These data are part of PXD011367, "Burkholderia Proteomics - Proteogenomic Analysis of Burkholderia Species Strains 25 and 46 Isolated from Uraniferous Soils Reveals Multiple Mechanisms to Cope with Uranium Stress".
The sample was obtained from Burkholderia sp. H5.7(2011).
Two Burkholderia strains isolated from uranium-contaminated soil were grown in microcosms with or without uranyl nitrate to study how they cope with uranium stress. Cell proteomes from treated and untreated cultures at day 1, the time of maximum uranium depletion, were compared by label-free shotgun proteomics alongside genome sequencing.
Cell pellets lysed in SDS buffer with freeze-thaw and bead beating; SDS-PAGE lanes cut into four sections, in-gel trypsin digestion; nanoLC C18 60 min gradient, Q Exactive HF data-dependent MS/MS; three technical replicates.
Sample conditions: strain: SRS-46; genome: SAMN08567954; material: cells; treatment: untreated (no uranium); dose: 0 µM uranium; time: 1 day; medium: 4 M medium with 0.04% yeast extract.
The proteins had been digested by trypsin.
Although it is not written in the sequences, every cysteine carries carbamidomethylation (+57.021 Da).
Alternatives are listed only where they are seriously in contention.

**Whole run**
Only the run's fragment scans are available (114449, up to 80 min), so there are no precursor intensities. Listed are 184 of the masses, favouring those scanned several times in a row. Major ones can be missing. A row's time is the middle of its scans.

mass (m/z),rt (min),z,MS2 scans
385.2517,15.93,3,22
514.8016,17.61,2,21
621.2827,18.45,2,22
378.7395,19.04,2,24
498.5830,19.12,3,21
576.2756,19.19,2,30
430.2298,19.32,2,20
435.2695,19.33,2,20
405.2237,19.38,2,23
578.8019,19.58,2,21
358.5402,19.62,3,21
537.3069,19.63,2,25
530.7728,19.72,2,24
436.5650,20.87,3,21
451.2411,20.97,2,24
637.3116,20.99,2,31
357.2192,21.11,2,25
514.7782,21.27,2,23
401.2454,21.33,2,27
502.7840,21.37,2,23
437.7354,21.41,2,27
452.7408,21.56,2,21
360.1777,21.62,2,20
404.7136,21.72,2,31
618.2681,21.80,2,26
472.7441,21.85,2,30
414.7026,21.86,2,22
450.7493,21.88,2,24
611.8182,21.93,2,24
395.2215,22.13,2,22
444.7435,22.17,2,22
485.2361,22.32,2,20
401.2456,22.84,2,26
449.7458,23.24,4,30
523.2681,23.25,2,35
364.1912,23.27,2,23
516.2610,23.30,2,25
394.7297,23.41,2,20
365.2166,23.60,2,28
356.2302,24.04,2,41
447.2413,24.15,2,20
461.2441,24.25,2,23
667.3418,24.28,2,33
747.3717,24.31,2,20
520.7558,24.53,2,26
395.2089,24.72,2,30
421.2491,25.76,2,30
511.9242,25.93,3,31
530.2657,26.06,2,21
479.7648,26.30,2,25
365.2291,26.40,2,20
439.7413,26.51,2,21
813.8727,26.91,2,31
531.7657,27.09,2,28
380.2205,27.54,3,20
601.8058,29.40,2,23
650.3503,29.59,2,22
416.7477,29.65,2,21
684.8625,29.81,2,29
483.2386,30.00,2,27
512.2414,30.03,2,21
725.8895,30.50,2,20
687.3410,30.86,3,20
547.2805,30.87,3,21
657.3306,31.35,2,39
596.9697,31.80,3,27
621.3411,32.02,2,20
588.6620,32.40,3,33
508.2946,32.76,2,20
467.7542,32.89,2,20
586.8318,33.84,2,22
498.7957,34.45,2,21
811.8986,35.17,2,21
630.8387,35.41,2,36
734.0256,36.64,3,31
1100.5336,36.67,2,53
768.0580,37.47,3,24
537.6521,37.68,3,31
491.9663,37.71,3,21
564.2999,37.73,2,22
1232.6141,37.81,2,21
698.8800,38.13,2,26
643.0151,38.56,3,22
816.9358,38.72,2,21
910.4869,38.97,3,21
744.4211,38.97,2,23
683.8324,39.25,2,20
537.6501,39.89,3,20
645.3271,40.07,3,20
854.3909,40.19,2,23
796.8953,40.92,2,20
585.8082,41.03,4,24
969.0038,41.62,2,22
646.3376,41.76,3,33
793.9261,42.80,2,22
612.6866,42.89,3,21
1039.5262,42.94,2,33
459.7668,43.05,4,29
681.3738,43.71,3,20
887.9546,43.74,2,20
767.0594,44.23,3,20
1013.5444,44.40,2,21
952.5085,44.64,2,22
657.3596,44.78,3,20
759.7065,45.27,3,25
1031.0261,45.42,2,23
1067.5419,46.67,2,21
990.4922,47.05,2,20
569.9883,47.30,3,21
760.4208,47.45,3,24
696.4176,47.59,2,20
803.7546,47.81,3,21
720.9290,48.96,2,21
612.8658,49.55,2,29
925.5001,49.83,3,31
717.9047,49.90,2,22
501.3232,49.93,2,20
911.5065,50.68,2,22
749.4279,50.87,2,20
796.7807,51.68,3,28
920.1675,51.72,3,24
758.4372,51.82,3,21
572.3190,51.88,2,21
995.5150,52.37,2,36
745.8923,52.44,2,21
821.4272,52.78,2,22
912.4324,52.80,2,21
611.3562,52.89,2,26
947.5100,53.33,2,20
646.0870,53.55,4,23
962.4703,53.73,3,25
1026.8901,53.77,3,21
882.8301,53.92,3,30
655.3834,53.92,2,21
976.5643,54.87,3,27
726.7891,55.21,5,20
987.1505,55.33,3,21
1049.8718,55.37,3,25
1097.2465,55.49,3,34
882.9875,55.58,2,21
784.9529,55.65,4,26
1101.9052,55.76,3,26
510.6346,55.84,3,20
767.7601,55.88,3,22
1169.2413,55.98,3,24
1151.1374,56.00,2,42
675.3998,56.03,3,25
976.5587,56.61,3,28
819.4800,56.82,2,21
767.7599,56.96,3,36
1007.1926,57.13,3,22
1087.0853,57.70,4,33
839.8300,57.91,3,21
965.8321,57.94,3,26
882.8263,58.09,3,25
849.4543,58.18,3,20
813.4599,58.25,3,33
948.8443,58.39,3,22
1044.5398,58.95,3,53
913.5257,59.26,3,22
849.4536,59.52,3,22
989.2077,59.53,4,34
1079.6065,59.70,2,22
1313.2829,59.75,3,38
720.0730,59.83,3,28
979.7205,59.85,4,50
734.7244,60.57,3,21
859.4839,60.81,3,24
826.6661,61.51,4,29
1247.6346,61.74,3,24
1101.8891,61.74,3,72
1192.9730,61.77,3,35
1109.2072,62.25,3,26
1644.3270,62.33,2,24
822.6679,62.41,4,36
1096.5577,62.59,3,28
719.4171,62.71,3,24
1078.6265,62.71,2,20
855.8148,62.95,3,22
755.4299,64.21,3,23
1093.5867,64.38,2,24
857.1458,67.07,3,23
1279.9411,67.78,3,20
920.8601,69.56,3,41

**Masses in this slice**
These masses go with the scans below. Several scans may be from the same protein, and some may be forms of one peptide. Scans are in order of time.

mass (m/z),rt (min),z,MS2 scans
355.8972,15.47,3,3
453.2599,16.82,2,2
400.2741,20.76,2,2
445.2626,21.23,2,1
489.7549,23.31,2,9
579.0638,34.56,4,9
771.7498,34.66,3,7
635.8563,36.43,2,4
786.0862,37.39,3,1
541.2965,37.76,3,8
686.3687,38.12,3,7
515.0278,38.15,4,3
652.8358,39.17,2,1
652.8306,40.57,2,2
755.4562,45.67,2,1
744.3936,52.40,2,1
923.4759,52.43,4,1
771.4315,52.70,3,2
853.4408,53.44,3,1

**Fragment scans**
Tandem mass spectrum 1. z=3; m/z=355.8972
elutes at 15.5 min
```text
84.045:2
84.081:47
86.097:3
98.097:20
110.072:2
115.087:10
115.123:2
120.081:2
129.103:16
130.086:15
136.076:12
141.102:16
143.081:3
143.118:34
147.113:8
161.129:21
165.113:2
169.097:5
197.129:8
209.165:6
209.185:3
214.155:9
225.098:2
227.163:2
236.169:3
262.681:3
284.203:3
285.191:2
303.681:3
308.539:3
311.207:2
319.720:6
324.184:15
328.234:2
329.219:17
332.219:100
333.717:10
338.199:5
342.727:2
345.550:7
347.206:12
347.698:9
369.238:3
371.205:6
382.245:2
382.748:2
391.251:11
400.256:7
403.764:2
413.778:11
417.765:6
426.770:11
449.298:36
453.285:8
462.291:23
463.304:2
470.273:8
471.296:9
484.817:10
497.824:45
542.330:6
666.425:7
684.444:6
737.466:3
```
Matched peaks: no assignments
Suggested sequence: no reliable match

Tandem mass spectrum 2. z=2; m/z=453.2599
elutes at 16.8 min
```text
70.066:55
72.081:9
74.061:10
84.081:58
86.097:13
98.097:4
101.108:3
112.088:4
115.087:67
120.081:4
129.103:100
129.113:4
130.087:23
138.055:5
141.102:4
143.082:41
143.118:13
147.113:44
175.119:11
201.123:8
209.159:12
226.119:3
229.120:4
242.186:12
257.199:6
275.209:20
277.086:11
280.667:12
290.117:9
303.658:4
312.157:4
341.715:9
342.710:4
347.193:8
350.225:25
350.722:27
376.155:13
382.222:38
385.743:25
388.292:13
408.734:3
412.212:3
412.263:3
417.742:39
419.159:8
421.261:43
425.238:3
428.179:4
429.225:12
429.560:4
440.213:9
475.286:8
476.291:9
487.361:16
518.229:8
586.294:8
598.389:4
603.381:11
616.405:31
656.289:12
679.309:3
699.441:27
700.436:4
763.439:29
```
Matched peaks: 129.103 y(1)-18, 115.087 a(2), 84.081 imm K-17, 147.113 y(1), 421.261 prec-64^2+, 143.082 b(2), 417.742 y(7)^2+, 382.222 y(6)^2+, 616.405 y(5), 763.439 y(6), 699.441 y(6)-64, 350.225 y(6)-64^2+, 385.743 y(7)-64^2+, 130.087 y(1)-17, 275.209 y(2), 487.361 y(4), 86.097 imm L/I, 388.292 y(3), 376.155 internal M[Oxidation]EV, 290.117 b(3), 72.081 imm V, 419.159 b(4), 518.229 b(5), 257.199 y(2)-18, 598.389 y(5)-18, 226.119 b(3)-64, 101.108 imm K, 408.734 y(7)-18^2+
Suggested sequence: AAM[Oxidation]EVLKK
Estimated probability: 99%
Not ruled out: n/a

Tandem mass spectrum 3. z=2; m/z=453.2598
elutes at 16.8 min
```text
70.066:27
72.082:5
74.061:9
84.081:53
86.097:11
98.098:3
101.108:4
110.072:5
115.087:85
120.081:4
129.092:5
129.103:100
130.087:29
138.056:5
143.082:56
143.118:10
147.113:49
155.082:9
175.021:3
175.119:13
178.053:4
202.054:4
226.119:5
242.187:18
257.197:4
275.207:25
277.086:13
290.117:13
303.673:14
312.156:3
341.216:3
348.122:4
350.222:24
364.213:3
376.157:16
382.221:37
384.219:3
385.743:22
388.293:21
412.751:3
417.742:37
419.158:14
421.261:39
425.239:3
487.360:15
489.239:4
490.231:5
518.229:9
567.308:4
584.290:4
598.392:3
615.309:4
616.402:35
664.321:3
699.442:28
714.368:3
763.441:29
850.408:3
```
The same precursor as scan 2 and at about the same time. The peaks in common include scan 2's y(1), y(2), y(3), y(4), y(5), y(6), y(6)^2+ and y(7)^2+.
Matched peaks: 129.103 y(1)-18, 115.087 a(2), 143.082 b(2), 84.081 imm K-17, 147.113 y(1), 421.261 prec-64^2+, 417.742 y(7)^2+, 382.221 y(6)^2+, 616.402 y(5), 763.441 y(6), 130.087 y(1)-17, 699.442 y(6)-64, 275.207 y(2), 350.222 y(6)-64^2+, 385.743 y(7)-64^2+, 388.293 y(3), 242.187 internal LK, 376.157 internal M[Oxidation]EV, 487.360 y(4), 419.158 b(4), 277.086 internal M[Oxidation]E, 290.117 b(3), 86.097 imm L/I, 518.229 b(5), 72.082 imm V, 226.119 b(3)-64, 490.231 a(5), 348.122 internal AM[Oxidation]E, 489.239 internal M[Oxidation]EVL, 257.197 y(2)-18, 101.108 imm K, 598.392 y(5)-18
Suggested sequence: AAM[Oxidation]EVLKK
Estimated probability: 99%
Not ruled out: n/a

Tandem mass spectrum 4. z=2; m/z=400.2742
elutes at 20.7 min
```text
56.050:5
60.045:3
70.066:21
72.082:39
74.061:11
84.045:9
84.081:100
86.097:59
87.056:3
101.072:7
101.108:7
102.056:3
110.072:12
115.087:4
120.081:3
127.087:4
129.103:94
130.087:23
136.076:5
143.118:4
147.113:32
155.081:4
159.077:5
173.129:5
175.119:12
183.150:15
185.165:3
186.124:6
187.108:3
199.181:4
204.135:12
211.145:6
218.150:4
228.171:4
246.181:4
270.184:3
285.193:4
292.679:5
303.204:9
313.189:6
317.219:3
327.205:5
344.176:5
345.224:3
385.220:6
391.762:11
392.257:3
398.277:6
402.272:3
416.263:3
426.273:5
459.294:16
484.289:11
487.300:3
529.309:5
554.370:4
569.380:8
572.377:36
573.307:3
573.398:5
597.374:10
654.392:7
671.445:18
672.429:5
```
Matched peaks: 84.081 imm K-17, 129.103 y(1)-18, 86.097 imm L/I, 72.082 imm V, 572.377 y(6), 147.113 y(1), 130.087 y(1)-17, 671.445 y(7), 459.294 y(5), 391.762 prec-17^2+, 303.204 y(3), 101.108 a(1), 211.145 b(2)-17, 398.277 b(4), 313.189 internal GVGV, 327.205 internal IGVG, 228.171 b(2), 285.193 y(3)-18, 554.370 b(6), 246.181 y(2), 402.272 y(4), 270.184 internal VIG
Suggested sequence: KVIGVGVK
Estimated probability: 99%
Not ruled out: n/a
Probably mixed in: IRDVIGK [z=2] - 204.135 y(2), 317.219 y(3), 385.220 b(3), 484.289 b(4), 597.374 b(5), 654.392 b(6)

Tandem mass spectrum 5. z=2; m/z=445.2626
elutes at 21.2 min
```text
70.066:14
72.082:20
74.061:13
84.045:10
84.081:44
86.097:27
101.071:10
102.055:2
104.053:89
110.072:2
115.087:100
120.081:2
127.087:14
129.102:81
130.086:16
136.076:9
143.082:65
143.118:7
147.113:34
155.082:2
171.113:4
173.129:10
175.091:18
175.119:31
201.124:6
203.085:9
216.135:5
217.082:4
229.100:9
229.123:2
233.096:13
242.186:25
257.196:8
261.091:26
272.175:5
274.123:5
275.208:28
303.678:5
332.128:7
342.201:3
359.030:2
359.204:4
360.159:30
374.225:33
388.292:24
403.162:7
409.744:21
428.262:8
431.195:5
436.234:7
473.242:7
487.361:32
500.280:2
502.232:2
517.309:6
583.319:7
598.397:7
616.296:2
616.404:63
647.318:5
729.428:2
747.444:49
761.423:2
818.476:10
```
Compared with scan 3, this peptide measures about 15.99 Da lighter. Recurring here: that scan's b(2), y(1), y(2), y(3), y(4) and y(5). Moved by the same mass, divided by the ion's charge: that scan's b(3) to 274.123, b(4) to 403.162, b(5) to 502.232, y(6) to 747.444, y(6)^2+ to 374.225.
Matched peaks: 115.087 a(2), 104.053 imm M, 129.102 y(1)-18, 143.082 b(2), 616.404 y(5), 747.444 y(6), 84.081 imm K-17, 147.113 y(1), 374.225 y(6)^2+, 487.361 y(4), 360.159 internal MEV, 275.208 y(2), 86.097 imm L/I, 261.091 internal ME, 242.186 internal LK, 388.292 y(3), 409.744 y(7)^2+, 72.082 imm V, 175.091 internal AM-28, 130.086 y(1)-17, 233.096 internal ME-28, 84.045 imm E-18, 818.476 y(7), 203.085 internal AM, 257.196 y(2)-18, 598.397 y(5)-18, 403.162 b(4), 332.128 internal AME, 473.242 internal MEVL, 431.195 internal AMEV, 274.123 b(3), 342.201 internal EVL, 502.232 b(5), 729.428 y(6)-18, 102.055 imm E
Suggested sequence: AAMEVLKK
Estimated probability: 99%
Not ruled out: n/a

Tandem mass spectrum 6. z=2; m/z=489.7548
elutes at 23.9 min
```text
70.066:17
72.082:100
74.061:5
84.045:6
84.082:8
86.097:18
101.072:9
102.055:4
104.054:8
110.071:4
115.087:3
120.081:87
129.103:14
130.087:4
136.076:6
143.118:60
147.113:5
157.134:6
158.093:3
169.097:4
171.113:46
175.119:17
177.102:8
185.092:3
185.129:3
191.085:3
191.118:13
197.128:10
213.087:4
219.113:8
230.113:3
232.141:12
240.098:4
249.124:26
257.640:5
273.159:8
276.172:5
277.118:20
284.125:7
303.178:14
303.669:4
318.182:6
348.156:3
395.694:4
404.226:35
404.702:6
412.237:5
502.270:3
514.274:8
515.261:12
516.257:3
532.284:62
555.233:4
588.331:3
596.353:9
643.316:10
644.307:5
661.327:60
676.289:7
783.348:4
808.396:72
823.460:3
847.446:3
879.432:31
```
Matched peaks: 72.082 imm V, 120.081 imm F, 808.396 y(7), 532.284 y(5), 661.327 y(6), 143.118 a(2), 171.113 b(2), 404.226 y(4), 879.432 y(8), 249.124 internal FE-28, 277.118 internal FE, 175.119 y(1), 303.178 y(3), 191.118 internal AF-28, 232.141 y(2), 515.261 y(5)-17, 643.316 y(6)-18, 101.072 imm Q, 514.274 y(5)-18, 219.113 internal AF, 84.045 imm E-18, 318.182 b(3), 404.702 y(7)^2+, 644.307 y(6)-17, 74.061 imm T, 257.640 y(5)-18^2+, 395.694 y(7)-18^2+, 102.055 imm E, 230.113 internal QT, 158.093 y(1)-17, 348.156 internal AFE
Suggested sequence: VAFEQTAGR
Estimated probability: 99%
Not ruled out: n/a

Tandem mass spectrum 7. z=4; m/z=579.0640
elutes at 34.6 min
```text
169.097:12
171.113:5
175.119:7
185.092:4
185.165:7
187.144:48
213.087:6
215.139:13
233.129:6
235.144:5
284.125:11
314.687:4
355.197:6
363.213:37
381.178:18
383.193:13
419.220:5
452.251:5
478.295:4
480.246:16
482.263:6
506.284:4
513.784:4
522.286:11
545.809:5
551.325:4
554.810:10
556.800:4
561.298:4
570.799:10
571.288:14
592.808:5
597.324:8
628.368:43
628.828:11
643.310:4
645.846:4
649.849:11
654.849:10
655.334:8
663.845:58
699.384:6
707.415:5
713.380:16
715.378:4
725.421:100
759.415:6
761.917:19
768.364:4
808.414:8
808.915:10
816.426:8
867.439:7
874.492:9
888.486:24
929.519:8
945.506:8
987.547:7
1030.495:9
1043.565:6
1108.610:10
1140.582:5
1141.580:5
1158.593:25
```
Matched peaks: 725.421 y(7), 663.845 b(12)^2+, 628.368 y(6), 363.213 y(7)^2+, 1158.593 b(10), 888.486 y(8), 381.178 internal PPAD, 480.246 internal PPADV, 713.380 b(13)^2+, 571.288 b(10)-17^2+, 383.193 internal PDVA, 169.097 internal PA, 284.125 internal DPA, 522.286 b(9)^2+, 570.799 b(10)-18^2+, 655.334 b(12)-17^2+, 929.519 b(8), 987.547 y(9), 1043.565 b(9), 759.415 b(6), 482.263 internal PADVV, 213.087 internal PD, 707.415 y(7)-18, 1141.580 b(10)-18 isotope, 1140.582 b(10)-18, 419.220 b(11)^3+, 171.113 internal VA, 314.687 y(6)^2+, 185.092 internal PD-28
Suggested sequence: KYVRPDVANDPAVYPPADVVK
Estimated probability: 90%
Not ruled out: n/a

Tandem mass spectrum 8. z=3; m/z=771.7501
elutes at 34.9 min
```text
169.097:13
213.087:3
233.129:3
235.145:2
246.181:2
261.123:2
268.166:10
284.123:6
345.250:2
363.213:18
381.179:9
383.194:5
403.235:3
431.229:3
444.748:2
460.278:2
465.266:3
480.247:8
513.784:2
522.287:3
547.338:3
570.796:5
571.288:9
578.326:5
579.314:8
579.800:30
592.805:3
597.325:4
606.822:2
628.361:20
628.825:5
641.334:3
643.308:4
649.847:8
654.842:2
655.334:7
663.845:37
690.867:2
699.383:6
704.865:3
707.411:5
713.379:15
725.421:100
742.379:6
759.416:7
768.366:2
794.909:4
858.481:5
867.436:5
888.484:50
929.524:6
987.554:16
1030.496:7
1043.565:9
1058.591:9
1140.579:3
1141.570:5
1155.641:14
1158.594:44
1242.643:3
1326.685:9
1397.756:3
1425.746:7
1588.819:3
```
The same neutral mass as scan 7, at another charge and at about the same time. The peaks in common include that scan's b(9)^2+, b(10), b(12)^2+, b(13)^2+, y(7), y(7)^2+, y(8) and y(9).
Matched peaks: 725.421 y(7), 888.484 y(8), 1158.594 b(10), 663.845 b(12)^2+, 579.800 b(10)^2+, 363.213 y(7)^2+, 987.554 y(9), 713.379 b(13)^2+, 1155.641 y(11), 169.097 internal PA, 268.166 internal PAV, 1043.565 b(9), 381.179 internal PPAD, 571.288 b(10)-17^2+, 1058.591 y(10), 1326.685 b(12), 579.314 internal PPADVV, 480.247 internal PPADV, 655.334 b(12)-17^2+, 759.416 b(6), 1425.746 b(13), 929.524 b(8), 284.123 internal DPA, 578.326 y(11)^2+, 707.411 y(7)-18, 383.194 internal PDVA, 570.796 b(10)-18^2+, 1141.570 b(10)-17, 858.481 b(7), 794.909 b(14)^2+, 547.338 b(4), 233.129 internal YP-28, 522.287 b(9)^2+, 431.229 internal PAVY, 1140.579 b(10)-18, 1588.819 b(14), 465.266 b(8)^2+, 1397.756 a(13), 213.087 internal PD, 704.865 b(13)-17^2+, 654.842 b(12)-18^2+, 261.123 internal YP, 345.250 y(3), 246.181 y(2), 460.278 y(4), 444.748 y(8)^2+
Suggested sequence: KYVRPDVANDPAVYPPADVVK
Estimated probability: 99%
Not ruled out: n/a

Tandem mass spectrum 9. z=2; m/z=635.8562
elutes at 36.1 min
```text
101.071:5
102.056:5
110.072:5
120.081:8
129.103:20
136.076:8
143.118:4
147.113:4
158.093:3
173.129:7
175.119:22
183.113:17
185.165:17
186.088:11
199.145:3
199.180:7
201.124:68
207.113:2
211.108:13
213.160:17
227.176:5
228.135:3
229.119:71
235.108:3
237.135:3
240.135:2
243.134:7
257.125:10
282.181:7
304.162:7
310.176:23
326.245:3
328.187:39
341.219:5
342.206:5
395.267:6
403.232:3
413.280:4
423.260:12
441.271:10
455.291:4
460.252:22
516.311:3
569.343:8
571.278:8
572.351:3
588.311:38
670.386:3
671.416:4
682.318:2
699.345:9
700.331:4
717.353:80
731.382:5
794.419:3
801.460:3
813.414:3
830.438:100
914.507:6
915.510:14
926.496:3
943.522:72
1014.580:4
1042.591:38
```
Matched peaks: 830.438 y(7), 717.353 y(6), 943.522 y(8), 229.119 b(2), 201.124 a(2), 328.187 b(3), 1042.591 y(9), 588.311 y(5), 310.176 b(3)-18, 460.252 y(4), 175.119 y(1), 213.160 internal VL, 185.165 internal VL-28, 211.108 b(2)-18, 423.260 b(4)-18, 441.271 b(4), 699.345 y(6)-18, 199.180 internal LI-28, 243.134 internal IE, 304.162 y(2), 227.176 internal LI, 102.056 a(1), 101.071 imm Q, 413.280 a(4), 455.291 internal VLIE, 700.331 y(6)-17, 326.245 internal VLI, 813.414 y(7)-17, 926.496 y(8)-17, 199.145 internal VV, 158.093 y(1)-17, 403.232 y(3)
Suggested sequence: EVVLIEQGVER
Estimated probability: 70%
Not ruled out: EVVLLEQGVER 30%
Probably mixed in: ANAVNEVVQAVR [z=2] - 186.088 b(2), 257.125 b(3), 572.351 y(5), 671.416 y(6), 914.507 y(8)

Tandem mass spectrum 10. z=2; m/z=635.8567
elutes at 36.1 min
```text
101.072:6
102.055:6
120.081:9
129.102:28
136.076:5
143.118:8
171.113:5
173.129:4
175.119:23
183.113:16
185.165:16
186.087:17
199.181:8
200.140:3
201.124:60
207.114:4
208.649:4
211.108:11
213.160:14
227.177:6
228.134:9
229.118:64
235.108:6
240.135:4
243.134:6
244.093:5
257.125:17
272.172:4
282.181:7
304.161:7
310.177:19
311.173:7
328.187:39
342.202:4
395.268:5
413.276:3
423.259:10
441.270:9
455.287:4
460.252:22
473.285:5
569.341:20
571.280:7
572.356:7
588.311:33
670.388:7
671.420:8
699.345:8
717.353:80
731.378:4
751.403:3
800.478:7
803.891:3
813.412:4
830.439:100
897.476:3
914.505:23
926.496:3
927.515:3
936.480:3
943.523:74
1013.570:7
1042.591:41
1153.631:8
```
Matched peaks: 830.439 y(7), 717.353 y(6), 943.523 y(8), 229.118 b(2), 201.124 a(2), 1042.591 y(9), 328.187 b(3), 588.311 y(5), 175.119 y(1), 460.252 y(4), 310.177 b(3)-18, 185.165 internal VL-28, 213.160 internal VL, 211.108 b(2)-18, 423.259 b(4)-18, 441.270 b(4), 699.345 y(6)-18, 199.181 internal LI-28, 304.161 y(2), 571.280 y(5)-17, 102.055 a(1), 243.134 internal IE, 101.072 imm Q, 227.177 internal LI, 813.412 y(7)-17, 455.287 internal VLIE, 926.496 y(8)-17, 413.276 a(4)
Suggested sequence: EVVLIEQGVER
Estimated probability: 70%
Not ruled out: EVVLLEQGVER 30%
Probably mixed in: ANAVNEVVQAVR [z=2] - 186.087 b(2), 257.125 b(3), 473.285 y(4), 572.356 y(5), 671.420 y(6), 914.505 y(8), 1013.570 y(9)

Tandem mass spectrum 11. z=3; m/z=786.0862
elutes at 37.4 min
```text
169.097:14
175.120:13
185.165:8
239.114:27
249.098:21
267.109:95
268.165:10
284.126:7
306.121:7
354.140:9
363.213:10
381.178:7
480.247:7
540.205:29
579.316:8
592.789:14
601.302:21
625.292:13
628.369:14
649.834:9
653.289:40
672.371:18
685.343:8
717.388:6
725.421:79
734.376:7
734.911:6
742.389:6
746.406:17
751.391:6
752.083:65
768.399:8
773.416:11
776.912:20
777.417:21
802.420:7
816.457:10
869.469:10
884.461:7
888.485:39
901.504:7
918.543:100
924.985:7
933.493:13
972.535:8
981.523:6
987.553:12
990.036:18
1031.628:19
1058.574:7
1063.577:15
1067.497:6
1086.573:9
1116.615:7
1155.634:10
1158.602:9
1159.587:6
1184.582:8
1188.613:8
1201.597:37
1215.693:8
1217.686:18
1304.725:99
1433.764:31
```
Against scan 8, the neutral mass is about 43.01 Da heavier. Recurring here: scan 8's y(7), y(7)^2+, y(8), y(9), y(10) and y(11). Moved by the same mass: that scan's b(6) to 802.420, b(7) to 901.504, b(8) to 972.535, b(9) to 1086.573, b(10) to 1201.597.
Matched peaks: 725.421 y(7), 888.485 y(8), 1201.597 b(10), 601.302 b(10)^2+, 592.789 b(10)-17^2+, 628.369 y(6), 987.553 y(9), 1155.634 y(11), 268.165 internal PAV, 363.213 y(7)^2+, 649.834 b(11)^2+, 1086.573 b(9), 972.535 b(8), 685.343 b(12)^2+, 1184.582 b(10)-17, 579.316 internal PPADVV, 802.420 b(6), 901.504 b(7), 480.247 internal PPADV, 1058.574 y(10), 284.126 internal DPA, 381.178 internal PPAD, 884.461 b(7)-17
Suggested sequence: K[Carbamyl]YVRPDVANDPAVYPPADVVK
Estimated probability: 80%
Not ruled out: [Carbamyl]-KYVRPDVANDPAVYPPADVVK 5%

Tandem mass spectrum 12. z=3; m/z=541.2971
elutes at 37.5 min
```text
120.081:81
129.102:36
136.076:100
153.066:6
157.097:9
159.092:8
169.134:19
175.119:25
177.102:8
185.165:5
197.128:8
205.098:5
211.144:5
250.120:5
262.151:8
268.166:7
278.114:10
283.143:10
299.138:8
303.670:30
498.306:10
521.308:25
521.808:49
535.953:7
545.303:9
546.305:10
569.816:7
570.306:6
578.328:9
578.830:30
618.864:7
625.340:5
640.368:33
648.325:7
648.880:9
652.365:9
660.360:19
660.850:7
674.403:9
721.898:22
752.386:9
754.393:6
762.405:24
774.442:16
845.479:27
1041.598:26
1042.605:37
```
Matched peaks: no assignments
Suggested sequence: no peptide assigned

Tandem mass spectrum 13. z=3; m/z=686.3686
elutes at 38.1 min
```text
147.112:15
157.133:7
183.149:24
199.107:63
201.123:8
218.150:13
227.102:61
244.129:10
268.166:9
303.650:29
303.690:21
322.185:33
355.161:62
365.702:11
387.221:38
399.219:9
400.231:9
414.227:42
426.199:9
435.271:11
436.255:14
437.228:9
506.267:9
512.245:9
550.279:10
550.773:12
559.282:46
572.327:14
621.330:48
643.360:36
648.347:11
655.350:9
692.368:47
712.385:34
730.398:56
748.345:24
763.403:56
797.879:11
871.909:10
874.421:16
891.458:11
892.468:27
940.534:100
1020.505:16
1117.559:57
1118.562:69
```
Matched peaks: 940.534 b(9), 1118.562 y(11) isotope, 199.107 internal PE-28, 355.161 internal PEQ, 227.102 internal PE, 1117.559 y(11), 730.398 b(7), 763.403 y(8), 621.330 y(6), 692.368 y(7), 559.282 y(11)^2+, 414.227 b(8)^2+, 643.360 b(6), 712.385 b(7)-18, 322.185 b(3), 1020.505 y(10), 147.112 y(1), 436.255 y(4), 572.327 b(5), 218.150 y(2), 550.773 y(11)-17^2+, 365.702 b(7)^2+, 891.458 y(9), 435.271 b(4), 550.279 y(11)-18^2+, 655.350 y(13)-18^2+, 426.199 internal PEQA, 201.123 y(2)-17, 157.133 a(2)
Suggested sequence: IAHIHASPIPEQAAGQFAAK
Estimated probability: 99%
Not ruled out: n/a

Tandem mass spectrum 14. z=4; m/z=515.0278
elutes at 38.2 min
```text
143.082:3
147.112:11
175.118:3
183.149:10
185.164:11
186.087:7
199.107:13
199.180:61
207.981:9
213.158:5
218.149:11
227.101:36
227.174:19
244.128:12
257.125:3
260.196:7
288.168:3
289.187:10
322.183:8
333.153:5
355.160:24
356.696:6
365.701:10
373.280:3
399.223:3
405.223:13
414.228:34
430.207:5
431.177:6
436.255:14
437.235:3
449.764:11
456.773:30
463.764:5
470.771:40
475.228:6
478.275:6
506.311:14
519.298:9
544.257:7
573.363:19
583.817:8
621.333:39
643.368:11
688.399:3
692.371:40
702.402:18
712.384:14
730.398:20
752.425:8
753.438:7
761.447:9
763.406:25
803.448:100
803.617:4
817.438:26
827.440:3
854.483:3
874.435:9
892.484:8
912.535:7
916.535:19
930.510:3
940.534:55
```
Same neutral mass as scan 13, in a different charge state and at about the same time. The peaks in common include that scan's b(8)^2+, b(9), y(1), y(2), y(4), y(6), y(7) and y(8).
Matched peaks: 940.534 b(9), 692.371 y(7), 470.771 b(9)^2+, 621.333 y(6), 227.101 internal PE, 414.228 b(8)^2+, 763.406 y(8), 355.160 internal PEQ, 730.398 b(7), 436.255 y(4), 712.384 b(7)-18, 405.223 b(8)-18^2+, 199.107 internal PE-28, 147.112 y(1), 643.368 b(6), 218.149 y(2), 365.701 b(7)^2+, 289.187 y(3), 874.435 y(9)-17, 519.298 b(10)^2+, 322.183 b(3), 583.817 b(11)^2+, 186.087 internal GQ, 912.535 a(9), 356.696 b(7)-18^2+, 333.153 internal GQF, 827.440 b(8), 257.125 internal AGQ, 437.235 internal PIPE, 143.082 internal AA
Suggested sequence: IAHIHASPIPEQAAGQFAAK
Estimated probability: 99%
Not ruled out: n/a
Probably mixed in: LLTEAEILK [z=2] - 227.174 b(2), 260.196 y(2), 373.280 y(3), 573.363 y(5), 702.402 y(6), 803.448 y(7), 916.535 y(8)

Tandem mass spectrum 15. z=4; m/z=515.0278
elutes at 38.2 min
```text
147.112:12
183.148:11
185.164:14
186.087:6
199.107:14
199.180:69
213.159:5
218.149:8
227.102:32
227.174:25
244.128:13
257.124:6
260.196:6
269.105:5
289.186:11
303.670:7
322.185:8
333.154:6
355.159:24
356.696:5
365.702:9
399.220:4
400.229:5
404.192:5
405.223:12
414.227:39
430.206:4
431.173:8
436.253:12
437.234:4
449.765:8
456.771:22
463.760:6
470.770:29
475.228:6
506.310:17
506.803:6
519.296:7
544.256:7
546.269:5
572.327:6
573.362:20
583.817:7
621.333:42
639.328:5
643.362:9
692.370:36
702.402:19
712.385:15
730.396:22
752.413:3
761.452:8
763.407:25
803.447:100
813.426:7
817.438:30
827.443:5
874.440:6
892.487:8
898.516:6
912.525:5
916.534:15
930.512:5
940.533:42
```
The same precursor as scan 14 and at about the same time. Shared peaks include scan 14's b(11)^2+, y(1), y(2), y(3), y(4), y(6), y(7) and y(8).
Matched peaks: 940.533 b(9), 621.333 y(6), 414.227 b(8)^2+, 692.370 y(7), 470.770 b(9)^2+, 763.407 y(8), 355.159 internal PEQ, 730.396 b(7), 712.385 b(7)-18, 147.112 y(1), 436.253 y(4), 405.223 b(8)-18^2+, 289.186 y(3), 365.702 b(7)^2+, 643.362 b(6), 218.149 y(2), 322.185 b(3), 519.296 b(10)^2+, 583.817 b(11)^2+, 257.124 internal AGQ, 572.327 b(5), 333.154 internal GQF, 874.440 y(9)-17, 404.192 internal AGQF, 639.328 b(12)-17^2+, 827.443 b(8), 356.696 b(7)-18^2+, 437.234 internal PIPE
Suggested sequence: IAHIHASPIPEQAAGQFAAK
Estimated probability: 99%
Not ruled out: n/a
Probably mixed in: LLTEAEILK [z=2] - 227.174 b(2), 260.196 y(2), 573.362 y(5), 702.402 y(6), 803.447 y(7), 916.534 y(8)

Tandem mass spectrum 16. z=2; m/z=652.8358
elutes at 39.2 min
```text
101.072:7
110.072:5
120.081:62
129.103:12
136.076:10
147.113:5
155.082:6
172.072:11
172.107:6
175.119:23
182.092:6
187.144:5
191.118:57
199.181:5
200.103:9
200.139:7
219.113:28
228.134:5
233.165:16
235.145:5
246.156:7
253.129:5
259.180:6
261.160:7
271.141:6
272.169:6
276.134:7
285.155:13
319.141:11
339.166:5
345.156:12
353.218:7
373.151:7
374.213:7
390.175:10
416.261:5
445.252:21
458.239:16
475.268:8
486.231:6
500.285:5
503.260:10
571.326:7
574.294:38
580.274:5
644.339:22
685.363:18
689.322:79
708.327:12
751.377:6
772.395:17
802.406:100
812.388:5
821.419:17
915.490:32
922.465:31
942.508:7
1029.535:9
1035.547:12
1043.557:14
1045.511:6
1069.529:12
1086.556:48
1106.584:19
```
Matched peaks: 802.406 y(7), 689.322 y(6), 120.081 imm F, 191.118 a(2), 1086.556 y(10), 574.294 y(5), 915.490 y(8), 219.113 b(2), 175.119 y(1), 445.252 y(4), 285.155 internal GNL, 1069.529 y(10)-17, 319.141 internal FGN, 172.072 internal GN, 390.175 b(4), 503.260 b(5), 1029.535 y(9), 475.268 a(5), 200.139 internal NL-28, 101.072 imm Q, 276.134 b(3), 374.213 y(3), 246.156 y(2), 373.151 b(4)-17, 486.231 b(5)-17, 228.134 internal NL
Suggested sequence: AFGNLLDEAQAR
Estimated probability: 99%
Not ruled out: n/a
Probably mixed in: QAALTLQEFER [z=2] - 200.103 b(2), 271.141 b(3), 580.274 y(4), 708.327 y(5), 821.419 y(6), 922.465 y(7), 1035.547 y(8), 1106.584 y(9)

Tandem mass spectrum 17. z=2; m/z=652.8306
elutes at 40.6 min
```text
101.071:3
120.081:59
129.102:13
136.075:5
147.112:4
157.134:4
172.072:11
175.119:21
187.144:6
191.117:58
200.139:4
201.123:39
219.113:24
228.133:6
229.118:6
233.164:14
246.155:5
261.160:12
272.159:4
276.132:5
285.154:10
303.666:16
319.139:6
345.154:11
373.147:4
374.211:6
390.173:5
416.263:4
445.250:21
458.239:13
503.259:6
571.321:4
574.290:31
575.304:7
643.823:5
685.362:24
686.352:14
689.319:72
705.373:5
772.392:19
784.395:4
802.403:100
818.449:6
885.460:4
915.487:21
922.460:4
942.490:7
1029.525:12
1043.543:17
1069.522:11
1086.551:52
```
The same precursor as scan 16. Shared peaks include that scan's y(3), y(4), y(5), y(6), y(7), y(8), y(9) and y(10).
Matched peaks: 802.403 y(7), 689.319 y(6), 120.081 imm F, 191.117 a(2), 1086.551 y(10), 201.123 internal LD-28, 574.290 y(5), 219.113 b(2), 915.487 y(8), 175.119 y(1), 445.250 y(4), 458.239 y(8)^2+, 1029.525 y(9), 172.072 internal GN, 1069.522 y(10)-17, 285.154 internal GNL, 503.259 b(5), 229.118 internal LD, 374.211 y(3), 228.133 internal NL, 319.139 internal FGN, 246.155 y(2), 390.173 b(4), 276.132 b(3), 643.823 prec-18^2+, 200.139 internal NL-28, 784.395 y(7)-18, 373.147 b(4)-17, 101.071 imm Q
Suggested sequence: AFGNLLDEAQAR
Estimated probability: 99%
Not ruled out: n/a

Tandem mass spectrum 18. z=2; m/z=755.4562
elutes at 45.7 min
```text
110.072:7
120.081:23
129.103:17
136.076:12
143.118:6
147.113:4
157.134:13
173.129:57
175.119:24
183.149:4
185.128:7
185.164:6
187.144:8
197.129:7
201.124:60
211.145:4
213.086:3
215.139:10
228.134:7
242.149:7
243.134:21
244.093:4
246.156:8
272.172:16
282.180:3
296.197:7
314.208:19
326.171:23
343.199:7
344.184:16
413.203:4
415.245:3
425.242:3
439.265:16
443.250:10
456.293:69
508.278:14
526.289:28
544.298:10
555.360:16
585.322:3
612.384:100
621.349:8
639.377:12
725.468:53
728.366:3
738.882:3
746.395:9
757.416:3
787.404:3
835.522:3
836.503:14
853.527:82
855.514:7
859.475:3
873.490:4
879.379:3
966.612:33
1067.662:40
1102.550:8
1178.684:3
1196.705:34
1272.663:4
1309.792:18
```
Matched peaks: 612.384 y(6), 853.527 y(8), 456.293 y(4), 201.124 b(2), 173.129 a(2), 725.468 y(7), 1067.662 y(10), 1196.705 y(11), 966.612 y(9), 526.289 b(5)-18, 175.119 y(1), 326.171 internal IET-18, 243.134 internal IE, 314.208 b(3), 1309.792 y(12), 344.184 internal IET, 439.265 y(4)-17, 555.360 y(5), 836.503 y(8)-17, 157.134 internal IA-28, 639.377 b(6)-18, 215.139 internal TI, 443.250 b(4), 544.298 b(5), 246.156 y(2), 187.144 internal TI-28, 185.128 internal IA, 242.149 internal IQ, 343.199 internal TIQ, 296.197 b(3)-18, 197.129 internal VP, 183.149 internal PI-28, 211.145 internal PI, 1178.684 y(11)-18, 425.242 b(4)-18, 282.180 internal PIA
Suggested sequence: TVIETIQIGVPIAR
Estimated probability: 99%
Not ruled out: n/a

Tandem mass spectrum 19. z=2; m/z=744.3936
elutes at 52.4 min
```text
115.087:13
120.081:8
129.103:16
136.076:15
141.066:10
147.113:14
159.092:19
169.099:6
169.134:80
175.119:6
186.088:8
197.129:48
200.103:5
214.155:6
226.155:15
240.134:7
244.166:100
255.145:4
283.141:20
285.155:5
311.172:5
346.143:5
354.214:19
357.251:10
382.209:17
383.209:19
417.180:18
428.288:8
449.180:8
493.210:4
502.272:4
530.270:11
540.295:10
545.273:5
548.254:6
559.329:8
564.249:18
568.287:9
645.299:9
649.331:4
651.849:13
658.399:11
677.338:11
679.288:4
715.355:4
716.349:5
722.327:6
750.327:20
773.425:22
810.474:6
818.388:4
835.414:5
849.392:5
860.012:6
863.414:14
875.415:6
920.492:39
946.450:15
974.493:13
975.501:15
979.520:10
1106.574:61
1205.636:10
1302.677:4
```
Matched peaks: 244.166 y(2), 169.134 internal PV-28, 1106.574 y(9), 197.129 internal PV, 920.492 y(8), 773.425 y(7), 283.141 b(4), 383.209 internal PVW, 159.092 imm W, 354.214 a(5), 417.180 internal DVMA, 382.209 b(5), 129.103 y(1)-18, 226.155 y(2)-18, 147.113 y(1), 651.849 y(11)^2+, 658.399 y(6), 1205.636 y(10), 540.295 a(6), 357.251 y(3), 568.287 b(6), 449.180 internal WFD, 186.088 b(3), 559.329 y(5), 428.288 y(4), 120.081 imm F, 169.099 internal AP, 548.254 internal VWFD, 545.273 y(9)-17^2+, 346.143 internal DVM, 255.145 a(4), 493.210 internal FDVM, 715.355 b(7)
Suggested sequence: GGAPVWFDVMAIPK
Estimated probability: 99%
Not ruled out: n/a

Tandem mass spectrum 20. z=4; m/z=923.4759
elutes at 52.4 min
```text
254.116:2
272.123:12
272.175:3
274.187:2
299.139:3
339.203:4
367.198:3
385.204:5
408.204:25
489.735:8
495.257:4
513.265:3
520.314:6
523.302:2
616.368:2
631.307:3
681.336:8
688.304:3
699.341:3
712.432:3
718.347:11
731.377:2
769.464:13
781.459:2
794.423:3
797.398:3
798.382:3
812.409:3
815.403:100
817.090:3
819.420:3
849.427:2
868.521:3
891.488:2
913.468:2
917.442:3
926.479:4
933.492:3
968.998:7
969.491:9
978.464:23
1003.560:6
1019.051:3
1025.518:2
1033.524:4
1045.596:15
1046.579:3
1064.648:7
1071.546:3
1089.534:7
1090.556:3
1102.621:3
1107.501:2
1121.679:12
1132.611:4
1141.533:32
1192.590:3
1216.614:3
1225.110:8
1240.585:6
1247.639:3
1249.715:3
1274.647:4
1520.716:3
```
Matched peaks: 815.403 y(8), 1141.533 y(10), 408.204 y(8)^2+, 978.464 y(9), 272.123 b(3), 718.347 y(7), 1225.110 b(22)^2+, 681.336 b(6)-18, 489.735 y(9)^2+, 1089.534 b(9), 1240.585 y(11), 385.204 b(4), 926.479 b(8), 1132.611 b(20)^2+, 1274.647 b(23)^2+, 495.257 b(5)-18, 797.398 y(8)-18, 699.341 b(6), 367.198 b(4)-18, 513.265 b(5), 798.382 y(8)-17, 1216.614 b(22)-17^2+, 631.307 y(6), 1071.546 b(9)-18, 794.423 b(7)-18, 817.090 b(22)^3+, 1025.518 b(18)^2+, 254.116 b(3)-18
Suggested sequence: EAALQWINYIEDPKVHAAITNAVYYPSANAEAR at M+2
Estimated probability: 90%
Not ruled out: n/a

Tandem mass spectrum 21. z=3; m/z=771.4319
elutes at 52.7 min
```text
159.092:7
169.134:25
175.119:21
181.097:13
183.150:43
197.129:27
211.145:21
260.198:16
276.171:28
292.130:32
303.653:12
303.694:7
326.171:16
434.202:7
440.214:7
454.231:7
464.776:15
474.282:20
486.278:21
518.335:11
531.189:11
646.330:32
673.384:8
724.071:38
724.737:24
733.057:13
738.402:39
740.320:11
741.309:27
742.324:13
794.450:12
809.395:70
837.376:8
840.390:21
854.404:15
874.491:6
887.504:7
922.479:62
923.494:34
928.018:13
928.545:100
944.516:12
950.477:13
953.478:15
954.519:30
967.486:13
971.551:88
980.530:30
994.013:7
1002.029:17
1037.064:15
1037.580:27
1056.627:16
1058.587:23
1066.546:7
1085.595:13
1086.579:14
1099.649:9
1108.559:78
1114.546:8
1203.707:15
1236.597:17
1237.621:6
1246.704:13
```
Matched peaks: 971.551 y(8), 738.402 y(18)^3+, 954.519 y(8)-17, 197.129 b(2), 169.134 a(2), 1058.587 y(17)^2+, 486.278 y(8)^2+, 840.390 b(7), 1002.029 y(16)^2+, 326.171 internal PLD, 260.198 y(2), 953.478 b(8), 1246.704 y(10), 794.450 y(13)^2+, 944.516 y(15)^2+, 518.335 y(4), 1099.649 y(9), 1066.546 b(9), 440.214 internal PLDN, 887.504 y(14)^2+, 159.092 imm W, 454.231 internal PENI, 874.491 y(7)
Suggested sequence: VPLDNWDILFKPENISK[Carbamyl]LK
Estimated probability: 45%
Not ruled out: VPLDNWDILFKPENLSK[Carbamyl]LK 45%

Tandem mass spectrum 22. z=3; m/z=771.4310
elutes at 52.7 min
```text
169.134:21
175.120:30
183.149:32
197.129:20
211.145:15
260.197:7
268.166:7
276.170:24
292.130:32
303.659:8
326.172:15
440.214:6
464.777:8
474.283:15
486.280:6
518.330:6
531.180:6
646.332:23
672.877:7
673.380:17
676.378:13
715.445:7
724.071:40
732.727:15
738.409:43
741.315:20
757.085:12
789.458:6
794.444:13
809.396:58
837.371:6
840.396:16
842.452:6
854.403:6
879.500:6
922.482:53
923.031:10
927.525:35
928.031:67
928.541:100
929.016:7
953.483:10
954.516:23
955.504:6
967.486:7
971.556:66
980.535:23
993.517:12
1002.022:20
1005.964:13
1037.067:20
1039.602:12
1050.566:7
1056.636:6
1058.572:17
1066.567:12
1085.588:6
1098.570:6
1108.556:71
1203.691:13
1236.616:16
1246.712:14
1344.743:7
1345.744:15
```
Matched peaks: 971.556 y(8), 738.409 y(18)^3+, 954.516 y(8)-17, 169.134 a(2), 1002.022 y(16)^2+, 197.129 b(2), 1058.572 y(17)^2+, 840.396 b(7), 326.172 internal PLD, 1246.712 y(10), 794.444 y(13)^2+, 1066.567 b(9), 993.517 y(16)-17^2+, 953.483 b(8), 260.197 y(2), 1098.570 y(18)-17^2+, 531.180 internal DNWD, 518.330 y(4), 486.280 y(8)^2+, 440.214 internal PLDN
Suggested sequence: VPLDNWDILFKPENISK[Carbamyl]LK
Estimated probability: 40%
Not ruled out: VPLDNWDILFKPENLSK[Carbamyl]LK 40%

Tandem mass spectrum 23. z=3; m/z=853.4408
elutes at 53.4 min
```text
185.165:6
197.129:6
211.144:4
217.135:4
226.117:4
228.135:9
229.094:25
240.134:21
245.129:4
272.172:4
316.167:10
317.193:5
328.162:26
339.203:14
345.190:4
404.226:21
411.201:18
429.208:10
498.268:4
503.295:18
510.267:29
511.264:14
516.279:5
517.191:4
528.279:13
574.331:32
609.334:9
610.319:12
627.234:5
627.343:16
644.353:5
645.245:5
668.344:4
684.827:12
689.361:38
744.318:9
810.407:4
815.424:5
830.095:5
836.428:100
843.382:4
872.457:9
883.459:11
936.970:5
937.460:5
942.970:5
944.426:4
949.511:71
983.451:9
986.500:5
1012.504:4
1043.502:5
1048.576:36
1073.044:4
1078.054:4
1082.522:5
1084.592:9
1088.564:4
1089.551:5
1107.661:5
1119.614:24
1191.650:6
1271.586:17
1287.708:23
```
Matched peaks: 836.428 y(8), 949.511 y(9), 689.361 y(7), 1048.576 y(10), 574.331 y(6), 510.267 b(5)-18, 328.162 b(3), 229.094 b(2), 1119.614 y(11), 1287.708 y(13), 404.226 y(4), 240.134 internal PAA, 411.201 b(4)-18, 503.295 y(5), 1271.586 b(12), 627.343 b(6), 339.203 internal PAAV, 528.279 b(5), 610.319 b(6)-17, 883.459 b(8), 429.208 b(4), 228.135 internal VQ, 609.334 b(6)-18, 815.424 y(24)^3+, 317.193 y(3), 1082.522 b(10)-17, 644.353 y(13)^2+, 516.279 y(10)-17^2+, 1012.504 b(9)
Suggested sequence: NNVTVVQQESGDPAAVIFDAVSAAR
Estimated probability: 99%
Not ruled out: n/a

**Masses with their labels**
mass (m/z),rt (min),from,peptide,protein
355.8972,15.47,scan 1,not assigned,-
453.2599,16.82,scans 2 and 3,AAM[Oxidation]EVLKK,Putrescine-binding periplasmic protein (A0AAX2RPP1)
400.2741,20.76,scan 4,KVIGVGVK,NYN domain protein (A0A0J5WJJ8)
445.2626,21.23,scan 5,AAMEVLKK,Putrescine-binding periplasmic protein (A0AAX2RPP1)
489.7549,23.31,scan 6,VAFEQTAGR,biotin--[biotin carboxyl-carrier protein] ligase (A0A108CC47)
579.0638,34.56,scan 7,KYVRPDVANDPAVYPPADVVK,Putrescine-binding periplasmic protein (A0AAX2RPP1)
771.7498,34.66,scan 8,KYVRPDVANDPAVYPPADVVK,Putrescine-binding periplasmic protein (A0AAX2RPP1)
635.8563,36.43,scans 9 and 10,EVVLIEQGVER (I or L uncertain),biotin--[biotin carboxyl-carrier protein] ligase (A0A108CC47)
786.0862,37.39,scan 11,K[Carbamyl]YVRPDVANDPAVYPPADVVK (site uncertain),Putrescine-binding periplasmic protein (A0AAX2RPP1)
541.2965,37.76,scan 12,not assigned,-
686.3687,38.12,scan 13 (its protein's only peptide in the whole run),IAHIHASPIPEQAAGQFAAK,SnoaL-like domain protein (A0AA89CL11) (rests on one peptide)
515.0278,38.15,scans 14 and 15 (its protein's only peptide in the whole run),IAHIHASPIPEQAAGQFAAK,SnoaL-like domain protein (A0AA89CL11) (rests on one peptide)
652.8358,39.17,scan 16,AFGNLLDEAQAR,NYN domain protein (A0A0J5WJJ8)
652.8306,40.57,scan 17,AFGNLLDEAQAR,NYN domain protein (A0A0J5WJJ8)
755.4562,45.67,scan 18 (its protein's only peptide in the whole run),TVIETIQIGVPIAR,D-lactate dehydrogenase (cytochrome) (A0AAE8T5F7) (rests on one peptide)
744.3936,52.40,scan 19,GGAPVWFDVMAIPK,Putrescine-binding periplasmic protein (A0AAX2RPP1)
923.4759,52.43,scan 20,EAALQWINYIEDPKVHAAITNAVYYPSANAEAR at M+2,Putrescine-binding periplasmic protein (A0AAX2RPP1)
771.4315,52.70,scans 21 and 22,VPLDNWDILFKPENISK[Carbamyl]LK (I or L uncertain),Putrescine-binding periplasmic protein (A0AAX2RPP1)
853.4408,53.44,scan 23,NNVTVVQQESGDPAAVIFDAVSAAR,ftsY

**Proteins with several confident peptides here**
- Scans 2, 3, 5, 7, 8, 11, 19, 20, 21 and 22: 5 peptides of Putrescine-binding periplasmic protein (E3D37_13980, A0AAX2RPP1, Burkholderia cepacia). These scans cover residues 150-168, 203-210, 265-278 and 284-337 of its 364 residues.
- Scans 4, 16 and 17: 2 peptides of NYN domain protein (VL15_26010, A0A0J5WJJ8, Burkholderia cepacia). These scans cover residues 129-136 and 242-253 of its 498 residues.
- Scans 6, 9 and 10: 2 peptides of biotin--[biotin carboxyl-carrier protein] ligase (WM16_18870, A0A108CC47, Burkholderia ubonensis). These scans cover residues 69-77 and 260-270 of its 306 residues.